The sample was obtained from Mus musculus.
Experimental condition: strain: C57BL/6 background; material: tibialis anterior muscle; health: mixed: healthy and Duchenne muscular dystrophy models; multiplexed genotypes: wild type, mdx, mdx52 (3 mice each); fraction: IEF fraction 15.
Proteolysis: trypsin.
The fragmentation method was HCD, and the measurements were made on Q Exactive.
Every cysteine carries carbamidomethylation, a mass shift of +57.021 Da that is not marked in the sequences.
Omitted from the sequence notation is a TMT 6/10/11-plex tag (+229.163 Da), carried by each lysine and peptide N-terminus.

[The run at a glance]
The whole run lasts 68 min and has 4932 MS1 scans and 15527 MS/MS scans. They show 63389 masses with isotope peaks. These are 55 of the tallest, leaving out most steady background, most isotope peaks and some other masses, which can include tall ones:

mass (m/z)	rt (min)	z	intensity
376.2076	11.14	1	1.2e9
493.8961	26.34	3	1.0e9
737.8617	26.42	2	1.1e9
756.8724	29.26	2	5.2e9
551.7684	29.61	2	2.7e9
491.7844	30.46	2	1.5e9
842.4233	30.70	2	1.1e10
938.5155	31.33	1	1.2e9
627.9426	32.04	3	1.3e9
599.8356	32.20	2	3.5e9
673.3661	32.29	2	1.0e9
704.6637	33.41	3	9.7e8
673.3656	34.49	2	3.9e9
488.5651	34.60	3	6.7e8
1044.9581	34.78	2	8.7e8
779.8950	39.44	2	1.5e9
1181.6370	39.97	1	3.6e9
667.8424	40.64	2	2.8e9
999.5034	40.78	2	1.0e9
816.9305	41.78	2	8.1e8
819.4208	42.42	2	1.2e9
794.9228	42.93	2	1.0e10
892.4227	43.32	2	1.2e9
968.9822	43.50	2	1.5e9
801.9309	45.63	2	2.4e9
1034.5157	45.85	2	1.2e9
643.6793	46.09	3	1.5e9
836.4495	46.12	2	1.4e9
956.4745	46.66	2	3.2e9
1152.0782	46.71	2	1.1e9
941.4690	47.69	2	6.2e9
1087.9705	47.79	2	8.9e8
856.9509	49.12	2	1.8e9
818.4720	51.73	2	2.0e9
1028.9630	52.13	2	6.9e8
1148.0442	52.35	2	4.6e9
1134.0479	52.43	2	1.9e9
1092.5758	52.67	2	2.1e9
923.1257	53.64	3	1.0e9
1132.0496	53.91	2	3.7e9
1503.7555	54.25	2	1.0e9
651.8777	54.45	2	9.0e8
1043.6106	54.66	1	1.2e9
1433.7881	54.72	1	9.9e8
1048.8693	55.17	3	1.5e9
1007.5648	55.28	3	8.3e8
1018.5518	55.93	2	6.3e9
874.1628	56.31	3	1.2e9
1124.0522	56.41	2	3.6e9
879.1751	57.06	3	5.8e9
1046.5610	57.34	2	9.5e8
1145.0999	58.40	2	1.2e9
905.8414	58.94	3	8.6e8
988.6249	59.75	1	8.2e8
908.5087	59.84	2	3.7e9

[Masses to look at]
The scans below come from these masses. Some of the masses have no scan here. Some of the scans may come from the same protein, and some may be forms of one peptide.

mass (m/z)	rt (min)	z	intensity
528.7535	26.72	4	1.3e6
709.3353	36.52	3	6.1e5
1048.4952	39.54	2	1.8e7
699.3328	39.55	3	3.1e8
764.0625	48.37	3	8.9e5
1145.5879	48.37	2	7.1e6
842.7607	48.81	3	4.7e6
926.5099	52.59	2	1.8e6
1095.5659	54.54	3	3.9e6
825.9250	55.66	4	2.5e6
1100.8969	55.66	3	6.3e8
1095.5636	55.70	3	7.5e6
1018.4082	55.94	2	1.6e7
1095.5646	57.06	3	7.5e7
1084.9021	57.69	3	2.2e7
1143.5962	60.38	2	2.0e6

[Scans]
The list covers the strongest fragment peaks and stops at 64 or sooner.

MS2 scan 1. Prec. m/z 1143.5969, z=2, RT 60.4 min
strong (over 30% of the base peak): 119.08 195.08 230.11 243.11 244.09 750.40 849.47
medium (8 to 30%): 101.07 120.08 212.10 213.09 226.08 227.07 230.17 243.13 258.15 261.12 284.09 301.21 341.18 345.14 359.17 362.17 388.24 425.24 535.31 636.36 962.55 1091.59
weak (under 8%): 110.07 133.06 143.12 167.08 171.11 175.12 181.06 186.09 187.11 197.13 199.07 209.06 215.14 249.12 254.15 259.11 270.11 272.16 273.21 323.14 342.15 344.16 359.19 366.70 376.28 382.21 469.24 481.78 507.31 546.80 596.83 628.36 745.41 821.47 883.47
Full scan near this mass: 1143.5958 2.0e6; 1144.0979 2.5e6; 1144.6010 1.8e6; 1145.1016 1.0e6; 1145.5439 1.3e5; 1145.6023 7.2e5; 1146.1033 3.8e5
Peak assignments: [(133.06, "y1"), (261.12, "y2"), (362.17, "y3"), (301.21, "b1"), (388.24, "b2"), (535.31, "b3"), (636.36, "b4"), (750.40, "b5"), (849.47, "b6"), (962.55, "b7"), (1091.59, "b8"), (243.11, "y2-H2O"), (244.09, "y2-NH3"), (344.16, "y3-H2O"), (345.14, "y3-NH3"), (273.21, "a1"), (507.31, "a3"), (821.47, "a6"), (254.15, "int(GLT-H2O)"), (258.15, "int(SGL)"), (272.16, "int(GLT)"), (359.19, "int(SGLT)"), (101.07, "imm. Q"), (120.08, "imm. F"), (230.17, "whole tag")]
Proposed peptide: ASFTNVIETQFTVSGLTQN (0.99)
Source protein: Titin (Ttn, A2ASS6)

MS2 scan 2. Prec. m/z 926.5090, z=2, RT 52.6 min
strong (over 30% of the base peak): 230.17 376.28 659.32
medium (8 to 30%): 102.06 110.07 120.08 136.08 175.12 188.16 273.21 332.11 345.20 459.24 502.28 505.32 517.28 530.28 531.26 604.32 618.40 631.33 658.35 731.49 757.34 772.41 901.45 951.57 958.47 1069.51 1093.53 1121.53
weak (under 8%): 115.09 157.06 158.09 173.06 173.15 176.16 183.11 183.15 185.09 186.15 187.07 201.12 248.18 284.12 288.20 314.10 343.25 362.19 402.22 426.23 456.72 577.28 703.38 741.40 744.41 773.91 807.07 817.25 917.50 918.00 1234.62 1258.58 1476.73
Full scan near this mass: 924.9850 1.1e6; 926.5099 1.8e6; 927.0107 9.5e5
Peak assignments: [(376.28, "y1"), (505.32, "y2"), (618.40, "y3"), (731.49, "y4"), (951.57, "y6"), (345.20, "b1"), (402.22, "b2"), (459.24, "b3"), (530.28, "b4"), (659.32, "b5"), (772.41, "b6"), (901.45, "b7"), (958.47, "b8"), (1121.53, "b9"), (1234.62, "b10"), (1476.73, "b12"), (502.28, "a4"), (631.33, "a5"), (744.41, "a6"), (1093.53, "a9"), (917.50, "prec-H2O 2+"), (918.00, "prec-NH3 2+"), (187.07, "int(EG)"), (102.06, "imm. E"), (136.08, "imm. Y"), (230.17, "whole tag")]
Proposed peptide: DGGAEIEGYILEK (0.99)
Source protein: Titin (Ttn, A2ASS6)

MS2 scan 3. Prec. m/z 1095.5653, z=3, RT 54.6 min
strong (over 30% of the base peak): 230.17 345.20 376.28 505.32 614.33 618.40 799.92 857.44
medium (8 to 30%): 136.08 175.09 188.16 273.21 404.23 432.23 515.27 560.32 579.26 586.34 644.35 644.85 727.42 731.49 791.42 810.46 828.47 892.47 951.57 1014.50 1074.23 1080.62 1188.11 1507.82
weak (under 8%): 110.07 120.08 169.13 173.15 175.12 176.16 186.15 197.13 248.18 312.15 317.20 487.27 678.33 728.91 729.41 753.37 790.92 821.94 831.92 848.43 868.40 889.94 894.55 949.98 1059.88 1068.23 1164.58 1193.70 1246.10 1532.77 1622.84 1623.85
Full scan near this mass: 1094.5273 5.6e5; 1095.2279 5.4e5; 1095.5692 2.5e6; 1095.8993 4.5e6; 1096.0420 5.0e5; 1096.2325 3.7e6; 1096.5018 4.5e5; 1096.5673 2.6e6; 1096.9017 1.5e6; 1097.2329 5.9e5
Peak assignments: [(376.28, "y1"), (505.32, "y2"), (618.40, "y3"), (731.49, "y4"), (894.55, "y5"), (951.57, "y6"), (1080.62, "y7"), (1193.70, "y8"), (1507.82, "y12"), (1622.84, "y13"), (345.20, "b1"), (432.23, "b2"), (579.26, "b3"), (678.33, "b4"), (791.42, "b5"), (892.47, "b6"), (831.92, "b12 2+"), (1188.11, "y19-H2O 2+"), (515.27, "b3-CH4SO"), (614.33, "b4-CH4SO"), (727.42, "b5-CH4SO"), (828.47, "b6-CH4SO"), (317.20, "a1"), (404.23, "a2"), (1074.23, "prec-CH4SO 3+"), (169.13, "int(PV-CO)"), (197.13, "int(PV)"), (312.15, "int(PVD)"), (136.08, "imm. Y"), (230.17, "whole tag"), (1623.85, "y13 M+1")]
Proposed peptide: DSM(+15.99)VLTW(+15.99)TRPVDDGGAEIEGYILEK (0.50); DSM(+15.99)VLTWTRP(+15.99)VDDGGAEIEGYILEK (0.20)
Positional isomers that this scan does not fully resolve.
Source protein: Titin (Ttn, A2ASS6), if the peptide is right

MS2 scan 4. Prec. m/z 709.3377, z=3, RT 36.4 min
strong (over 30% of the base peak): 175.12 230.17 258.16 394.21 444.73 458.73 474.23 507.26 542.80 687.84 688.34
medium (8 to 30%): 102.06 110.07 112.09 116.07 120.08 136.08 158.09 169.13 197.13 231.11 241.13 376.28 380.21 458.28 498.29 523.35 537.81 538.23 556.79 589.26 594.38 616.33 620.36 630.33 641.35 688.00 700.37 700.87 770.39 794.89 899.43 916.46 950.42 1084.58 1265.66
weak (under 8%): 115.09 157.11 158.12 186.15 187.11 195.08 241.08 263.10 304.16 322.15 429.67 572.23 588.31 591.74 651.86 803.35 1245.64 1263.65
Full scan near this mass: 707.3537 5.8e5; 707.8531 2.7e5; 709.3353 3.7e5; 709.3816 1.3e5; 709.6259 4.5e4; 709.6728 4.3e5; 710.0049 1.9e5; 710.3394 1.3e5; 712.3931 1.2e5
Peak assignments: [(175.12, "y1"), (322.15, "y2"), (538.23, "y4"), (394.21, "b4 2+"), (916.46, "b5"), (458.73, "b5 2+"), (507.26, "b6 2+"), (556.79, "b7 2+"), (630.33, "b8 2+"), (687.84, "b9 2+"), (794.89, "b11 2+"), (157.11, "y1-H2O"), (158.09, "y1-NH3"), (258.16, "y2-CH4SO"), (474.23, "y4-CH4SO"), (589.26, "y5-CH4SO"), (803.35, "y7-CH4SO"), (950.42, "y8-CH4SO"), (498.29, "b2-NH3"), (641.35, "b3-NH3"), (770.39, "b4-NH3"), (899.43, "b5-NH3"), (688.00, "prec-CH4SO 3+"), (169.13, "int(PV-CO)"), (197.13, "int(PV)"), (263.10, "int(FD)"), (102.06, "imm. E"), (112.09, "imm. R-NH3"), (120.08, "imm. F"), (230.17, "whole tag"), (688.34, "b9 2+ M+1")]
Proposed peptide: ERE(+14.02)EEPVFDVDSEM(+15.99)R (0.80); EREE(+14.02)EPVFDVDSEM(+15.99)R (0.10)
Positional isomers that this scan does not fully resolve.
Source protein: Titin (Ttn, A2ASS6)

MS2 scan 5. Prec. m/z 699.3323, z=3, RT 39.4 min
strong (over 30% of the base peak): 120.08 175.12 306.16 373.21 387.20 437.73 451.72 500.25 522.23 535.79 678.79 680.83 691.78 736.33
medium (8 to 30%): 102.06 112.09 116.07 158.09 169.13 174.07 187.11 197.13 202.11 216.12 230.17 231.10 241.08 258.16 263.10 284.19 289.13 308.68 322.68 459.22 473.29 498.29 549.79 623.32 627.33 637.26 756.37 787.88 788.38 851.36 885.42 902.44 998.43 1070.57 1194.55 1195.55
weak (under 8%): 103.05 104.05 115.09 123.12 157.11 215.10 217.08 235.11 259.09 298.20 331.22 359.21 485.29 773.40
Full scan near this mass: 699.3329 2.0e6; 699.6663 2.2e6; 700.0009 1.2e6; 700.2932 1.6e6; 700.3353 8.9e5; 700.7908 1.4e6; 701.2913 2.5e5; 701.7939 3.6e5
Peak assignments: [(175.12, "y1"), (306.16, "y2"), (522.23, "y4"), (637.26, "y5"), (736.33, "y6"), (851.36, "y7"), (998.43, "y8"), (1194.55, "y10"), (359.21, "b1"), (258.16, "b2 2+"), (322.68, "b3 2+"), (773.40, "b4"), (387.20, "b4 2+"), (902.44, "b5"), (451.72, "b5 2+"), (500.25, "b6 2+"), (549.79, "b7 2+"), (623.32, "b8 2+"), (680.83, "b9 2+"), (787.88, "b11 2+"), (157.11, "y1-H2O"), (158.09, "y1-NH3"), (289.13, "y2-NH3"), (498.29, "b2-NH3"), (627.33, "b3-NH3"), (756.37, "b4-NH3"), (885.42, "b5-NH3"), (331.22, "a1"), (169.13, "int(PV-CO)"), (187.11, "int(DV-CO)"), (197.13, "int(PV)"), (215.10, "int(DV)"), (217.08, "int(SE)"), (231.10, "int(EE-CO)"), (235.11, "int(FD-CO)"), (241.08, "int(EE-H2O)"), (259.09, "int(EE)"), (263.10, "int(FD)"), (459.22, "int(PVFD)"), (102.06, "imm. E"), (104.05, "imm. M"), (112.09, "imm. R-NH3"), (120.08, "imm. F"), (230.17, "whole tag"), (788.38, "b11 2+ M+1"), (1195.55, "y10 M+1")]
Proposed peptide: EREEEPVFDVDSEMR (0.99)
Source protein: Titin (Ttn, A2ASS6)

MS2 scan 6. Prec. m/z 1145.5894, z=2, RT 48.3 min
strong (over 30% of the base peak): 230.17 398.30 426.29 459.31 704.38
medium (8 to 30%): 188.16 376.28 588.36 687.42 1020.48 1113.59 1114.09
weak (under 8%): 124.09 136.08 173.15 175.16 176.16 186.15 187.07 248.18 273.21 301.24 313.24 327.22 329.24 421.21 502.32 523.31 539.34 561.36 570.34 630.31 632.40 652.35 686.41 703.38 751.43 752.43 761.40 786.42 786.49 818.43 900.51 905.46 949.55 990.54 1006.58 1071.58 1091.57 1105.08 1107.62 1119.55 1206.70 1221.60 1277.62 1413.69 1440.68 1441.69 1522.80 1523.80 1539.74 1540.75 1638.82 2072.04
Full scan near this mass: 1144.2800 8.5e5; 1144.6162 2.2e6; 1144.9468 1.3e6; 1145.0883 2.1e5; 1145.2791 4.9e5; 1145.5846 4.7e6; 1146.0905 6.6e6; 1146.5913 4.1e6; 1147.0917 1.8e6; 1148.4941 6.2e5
Peak assignments: [(376.28, "y1"), (523.31, "y2"), (652.35, "y3"), (751.43, "y4"), (327.22, "b1"), (426.29, "b2"), (704.38, "b4"), (761.40, "b5"), (818.43, "b6"), (905.46, "b7"), (1020.48, "b8"), (1119.55, "b9"), (1277.62, "b11"), (1440.68, "b12"), (1539.74, "b13"), (1638.82, "b14"), (459.31, "y2-CH4SO"), (588.36, "y3-CH4SO"), (687.42, "y4-CH4SO"), (786.49, "y5-CH4SO"), (949.55, "y6-CH4SO"), (1006.58, "y7-CH4SO"), (1107.62, "y8-CH4SO"), (1206.70, "y9-CH4SO"), (1522.80, "y13-CH4SO"), (398.30, "a2"), (561.36, "a3"), (1113.59, "prec-CH4SO 2+"), (421.21, "int(VTGY)"), (136.08, "imm. Y"), (230.17, "whole tag"), (1114.09, "prec-CH4SO 2+ M+1"), (1523.80, "y13-CH4SO M+1")]
Proposed peptide: PVYDGGSDVTGYVVEM(+15.99)K (0.99)
Source protein: Titin (Ttn, A2ASS6)

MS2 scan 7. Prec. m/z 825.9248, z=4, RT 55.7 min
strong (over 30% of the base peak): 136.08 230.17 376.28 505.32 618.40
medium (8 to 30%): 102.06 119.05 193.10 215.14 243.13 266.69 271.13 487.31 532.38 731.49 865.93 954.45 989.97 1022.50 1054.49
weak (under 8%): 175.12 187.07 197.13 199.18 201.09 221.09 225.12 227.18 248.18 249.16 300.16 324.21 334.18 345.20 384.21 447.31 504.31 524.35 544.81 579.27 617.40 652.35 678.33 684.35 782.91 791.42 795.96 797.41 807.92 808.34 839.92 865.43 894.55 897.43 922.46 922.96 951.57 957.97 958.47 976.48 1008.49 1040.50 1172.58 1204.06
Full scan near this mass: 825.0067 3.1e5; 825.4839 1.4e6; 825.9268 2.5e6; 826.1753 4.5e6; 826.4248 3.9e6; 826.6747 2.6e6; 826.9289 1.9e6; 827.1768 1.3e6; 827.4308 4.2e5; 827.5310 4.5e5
Against scan 2, the neutral mass is about 1448.67 Da heavier. Shared peaks include that scan's b1, y1, y2, y3, y4 and y6.
Peak assignments: [(376.28, "y1"), (505.32, "y2"), (618.40, "y3"), (731.49, "y4"), (894.55, "y5"), (951.57, "y6"), (345.20, "b1"), (579.27, "b3"), (678.33, "b4"), (791.42, "b5"), (684.35, "b9 2+"), (839.92, "b12 2+"), (897.43, "b13 2+"), (954.45, "b15 2+"), (989.97, "b16 2+"), (1054.49, "b17 2+"), (1204.06, "b20 2+"), (487.31, "y2-H2O"), (187.07, "int(EG)"), (193.10, "int(GY-CO)"), (197.13, "int(PV)"), (199.18, "int(IL-CO)"), (201.09, "int(AE)"), (215.14, "int(LT)"), (221.09, "int(GY)"), (225.12, "int(EI-H2O)"), (227.18, "int(IL)"), (243.13, "int(EI)"), (300.16, "int(IEG)"), (334.18, "int(GYI)"), (102.06, "imm. E"), (136.08, "imm. Y"), (230.17, "whole tag")]
Proposed peptide: DSM(+15.99)VLTW(+31.99)TRPVDDGGAEIEGYILEK (0.85)
Source protein: Titin (Ttn, A2ASS6)

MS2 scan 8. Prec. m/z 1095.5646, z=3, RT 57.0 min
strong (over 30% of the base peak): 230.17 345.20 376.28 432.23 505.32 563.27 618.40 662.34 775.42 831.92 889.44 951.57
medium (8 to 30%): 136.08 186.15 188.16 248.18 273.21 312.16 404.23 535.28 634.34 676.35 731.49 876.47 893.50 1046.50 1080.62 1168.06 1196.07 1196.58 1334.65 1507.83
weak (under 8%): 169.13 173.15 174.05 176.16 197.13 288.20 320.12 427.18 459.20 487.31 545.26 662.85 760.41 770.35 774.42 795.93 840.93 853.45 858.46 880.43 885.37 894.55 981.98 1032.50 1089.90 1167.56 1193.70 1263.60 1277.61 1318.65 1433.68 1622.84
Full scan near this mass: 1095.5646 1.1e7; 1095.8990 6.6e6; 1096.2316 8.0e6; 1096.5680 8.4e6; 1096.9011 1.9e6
Against scan 7, this peptide measures about 16.00 Da lighter. Shared peaks include scan 7's b1, y1, y2, y3, y4, y5 and y6. Moved by the same mass, divided by the ion's charge: scan 7's b3 to 563.27, b4 to 662.34, b5 to 775.42, b9 2+ to 676.35, b12 2+ to 831.92.
Peak assignments: [(376.28, "y1"), (505.32, "y2"), (618.40, "y3"), (731.49, "y4"), (894.55, "y5"), (951.57, "y6"), (1080.62, "y7"), (1193.70, "y8"), (1507.83, "y12"), (1622.84, "y13"), (345.20, "b1"), (432.23, "b2"), (563.27, "b3"), (662.34, "b4"), (775.42, "b5"), (876.47, "b6"), (676.35, "b9 2+"), (774.42, "b11 2+"), (831.92, "b12 2+"), (889.44, "b13 2+"), (981.98, "b16 2+"), (1046.50, "b17 2+"), (1167.56, "b19 2+"), (1196.07, "b20 2+"), (1277.61, "b21 2+"), (487.31, "y2-H2O"), (545.26, "b3-H2O"), (858.46, "b6-H2O"), (1334.65, "b9-NH3"), (880.43, "b13-H2O 2+"), (404.23, "a2"), (535.28, "a3"), (634.34, "a4"), (1089.90, "prec-NH3 3+"), (169.13, "int(PV-CO)"), (197.13, "int(PV)"), (312.16, "int(PVD)"), (320.12, "int(TW(+31.99))"), (427.18, "int(PVDD)"), (136.08, "imm. Y"), (230.17, "whole tag"), (1168.06, "b19 2+ M+1"), (1196.58, "b20 2+ M+1")]
Proposed peptide: DSMVLTW(+31.99)TRPVDDGGAEIEGYILEK (0.85)
Source protein: Titin (Ttn, A2ASS6)

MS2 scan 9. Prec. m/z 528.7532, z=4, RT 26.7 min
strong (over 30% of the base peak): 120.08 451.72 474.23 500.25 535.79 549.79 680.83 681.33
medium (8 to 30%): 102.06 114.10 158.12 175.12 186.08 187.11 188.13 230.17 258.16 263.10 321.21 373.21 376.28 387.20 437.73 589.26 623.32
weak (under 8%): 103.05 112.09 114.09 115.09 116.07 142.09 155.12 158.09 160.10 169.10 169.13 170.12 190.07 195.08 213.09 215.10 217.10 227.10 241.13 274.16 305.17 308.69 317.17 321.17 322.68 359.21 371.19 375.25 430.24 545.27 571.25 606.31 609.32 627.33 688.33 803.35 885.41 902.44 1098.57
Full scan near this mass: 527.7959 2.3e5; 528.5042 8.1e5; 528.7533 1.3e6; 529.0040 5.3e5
Against scan 5, the neutral mass is about 16.01 Da heavier. The peaks in common include that scan's b4 2+, b5, b5 2+, b6 2+, b7 2+, b8 2+, b9 2+ and y1.
Peak assignments: [(175.12, "y1"), (359.21, "b1"), (322.68, "b3 2+"), (387.20, "b4 2+"), (902.44, "b5"), (451.72, "b5 2+"), (500.25, "b6 2+"), (1098.57, "b7"), (549.79, "b7 2+"), (623.32, "b8 2+"), (680.83, "b9 2+"), (158.09, "y1-NH3"), (258.16, "y2-CH4SO"), (217.10, "y3-H2O 2+"), (474.23, "y4-CH4SO"), (589.26, "y5-CH4SO"), (688.33, "y6-CH4SO"), (803.35, "y7-CH4SO"), (627.33, "b3-NH3"), (885.41, "b5-NH3"), (187.11, "int(DV-CO)"), (215.10, "int(DV)"), (227.10, "int(EP)"), (263.10, "int(FD)"), (102.06, "imm. E"), (112.09, "imm. R-NH3"), (120.08, "imm. F"), (230.17, "whole tag"), (681.33, "b9 2+ M+1")]
Proposed peptide: EREEEPVFDVDSEM(+15.99)R (0.90)
Source protein: Titin (Ttn, A2ASS6)

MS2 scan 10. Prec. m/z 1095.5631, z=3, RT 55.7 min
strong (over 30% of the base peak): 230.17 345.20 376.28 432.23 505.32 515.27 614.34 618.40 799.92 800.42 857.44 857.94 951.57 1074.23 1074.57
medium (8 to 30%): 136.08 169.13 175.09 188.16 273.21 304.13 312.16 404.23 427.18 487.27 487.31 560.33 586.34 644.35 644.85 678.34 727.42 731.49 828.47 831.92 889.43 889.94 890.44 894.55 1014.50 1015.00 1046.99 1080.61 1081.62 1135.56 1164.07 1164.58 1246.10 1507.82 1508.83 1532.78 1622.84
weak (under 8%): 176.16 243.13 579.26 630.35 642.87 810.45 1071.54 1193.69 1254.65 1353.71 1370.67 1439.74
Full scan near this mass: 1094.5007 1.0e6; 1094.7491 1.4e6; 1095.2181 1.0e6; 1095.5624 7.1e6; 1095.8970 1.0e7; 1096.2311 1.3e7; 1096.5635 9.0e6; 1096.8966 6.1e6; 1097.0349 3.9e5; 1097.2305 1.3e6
Peak assignments: [(376.28, "y1"), (505.32, "y2"), (618.40, "y3"), (731.49, "y4"), (894.55, "y5"), (951.57, "y6"), (1080.61, "y7"), (1193.69, "y8"), (1507.82, "y12"), (1622.84, "y13"), (1353.71, "y22 2+"), (345.20, "b1"), (432.23, "b2"), (579.26, "b3"), (678.34, "b4"), (831.92, "b12 2+"), (889.43, "b13 2+"), (487.31, "y2-H2O"), (515.27, "b3-CH4SO"), (614.34, "b4-CH4SO"), (727.42, "b5-CH4SO"), (828.47, "b6-CH4SO"), (404.23, "a2"), (1074.23, "prec-CH4SO 3+"), (312.16, "int(PVD)"), (427.18, "int(PVDD)"), (136.08, "imm. Y"), (230.17, "whole tag"), (889.94, "b13 2+ M+1"), (890.44, "b13 2+ M+2"), (1074.57, "prec-CH4SO 3+ M+1"), (1081.62, "y7 M+1"), (1508.83, "y12 M+1")]
Proposed peptide: DSM(+15.99)VLTW(+15.99)TRPVDDGGAEIEGYILEK (0.35); DSM(+15.99)VLTWTRP(+15.99)VDDGGAEIEGYILEK (0.15)
Positional isomers that this scan does not fully resolve.
Source protein: Titin (Ttn, A2ASS6), if the peptide is right

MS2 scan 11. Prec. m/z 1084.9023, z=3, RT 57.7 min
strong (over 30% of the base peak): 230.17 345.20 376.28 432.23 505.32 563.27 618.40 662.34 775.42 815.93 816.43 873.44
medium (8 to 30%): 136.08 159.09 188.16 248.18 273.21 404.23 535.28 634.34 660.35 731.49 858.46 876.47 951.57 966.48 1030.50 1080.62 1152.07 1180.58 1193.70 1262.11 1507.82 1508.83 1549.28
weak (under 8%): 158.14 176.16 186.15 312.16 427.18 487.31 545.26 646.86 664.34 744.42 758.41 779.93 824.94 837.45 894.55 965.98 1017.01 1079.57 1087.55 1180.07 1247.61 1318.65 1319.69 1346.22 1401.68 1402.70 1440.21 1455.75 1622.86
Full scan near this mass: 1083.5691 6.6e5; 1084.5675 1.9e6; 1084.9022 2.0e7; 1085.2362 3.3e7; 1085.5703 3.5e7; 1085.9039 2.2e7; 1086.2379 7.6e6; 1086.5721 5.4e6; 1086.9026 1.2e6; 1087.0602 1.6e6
Compared with scan 8, this peptide measures about 31.99 Da lighter. Recurring here: scan 8's y3, y4, y5, y6, y7, y8, y12 and y13. Shifted by that mass, divided by the ion's charge: scan 8's b9 2+ to 660.35, b11 2+ to 758.41, b12 2+ to 815.93, b13 2+ to 873.44, b16 2+ to 965.98.
Peak assignments: [(376.28, "y1"), (505.32, "y2"), (618.40, "y3"), (731.49, "y4"), (894.55, "y5"), (951.57, "y6"), (1080.62, "y7"), (1193.70, "y8"), (1507.82, "y12"), (1622.86, "y13"), (345.20, "b1"), (432.23, "b2"), (563.27, "b3"), (662.34, "b4"), (775.42, "b5"), (876.47, "b6"), (1319.69, "b9"), (660.35, "b9 2+"), (758.41, "b11 2+"), (815.93, "b12 2+"), (873.44, "b13 2+"), (965.98, "b16 2+"), (1030.50, "b17 2+"), (1180.07, "b20 2+"), (487.31, "y2-H2O"), (545.26, "b3-H2O"), (858.46, "b6-H2O"), (404.23, "a2"), (535.28, "a3"), (634.34, "a4"), (312.16, "int(PVD)"), (427.18, "int(PVDD)"), (136.08, "imm. Y"), (159.09, "imm. W"), (230.17, "whole tag"), (816.43, "b12 2+ M+1"), (966.48, "b16 2+ M+1"), (1180.58, "b20 2+ M+1"), (1508.83, "y12 M+1")]
Proposed peptide: DSMVLTWTRPVDDGGAEIEGYILEK (0.99)
Source protein: Titin (Ttn, A2ASS6)

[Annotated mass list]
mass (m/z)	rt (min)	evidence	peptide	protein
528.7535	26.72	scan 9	EREEEPVFDVDSEM(+15.99)R	Ttn
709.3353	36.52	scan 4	ERE(+14.02)EEPVFDVDSEM(+15.99)R (site uncertain)	Ttn
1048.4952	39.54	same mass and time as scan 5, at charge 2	EREEEPVFDVDSEMR	Ttn
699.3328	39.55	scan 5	EREEEPVFDVDSEMR	Ttn
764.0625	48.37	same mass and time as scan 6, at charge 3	PVYDGGSDVTGYVVEM(+15.99)K	Ttn
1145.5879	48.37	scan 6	PVYDGGSDVTGYVVEM(+15.99)K	Ttn
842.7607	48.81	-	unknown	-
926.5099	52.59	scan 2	DGGAEIEGYILEK	Ttn
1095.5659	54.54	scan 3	DSM(+15.99)VLTW(+15.99)TRPVDDGGAEIEGYILEK (only a guess)	Ttn, if the peptide is right
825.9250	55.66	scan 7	DSM(+15.99)VLTW(+31.99)TRPVDDGGAEIEGYILEK	Ttn
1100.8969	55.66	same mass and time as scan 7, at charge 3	DSM(+15.99)VLTW(+31.99)TRPVDDGGAEIEGYILEK	Ttn
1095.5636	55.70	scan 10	DSM(+15.99)VLTW(+15.99)TRPVDDGGAEIEGYILEK (only a guess)	Ttn, if the peptide is right
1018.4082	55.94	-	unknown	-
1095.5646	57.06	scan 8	DSMVLTW(+31.99)TRPVDDGGAEIEGYILEK	Ttn
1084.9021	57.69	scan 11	DSMVLTWTRPVDDGGAEIEGYILEK	Ttn
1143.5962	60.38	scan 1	ASFTNVIETQFTVSGLTQN	Ttn

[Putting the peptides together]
- Scans 1, 2, 4, 5, 6, 7, 8, 9 and 11: 5 peptides of Titin (Ttn, A2ASS6). These scans cover residues 26705-26729, 27968-27982, 28606-28624 and 28979-28995 of its 35213 residues. Scans 3 and 10 may belong here too.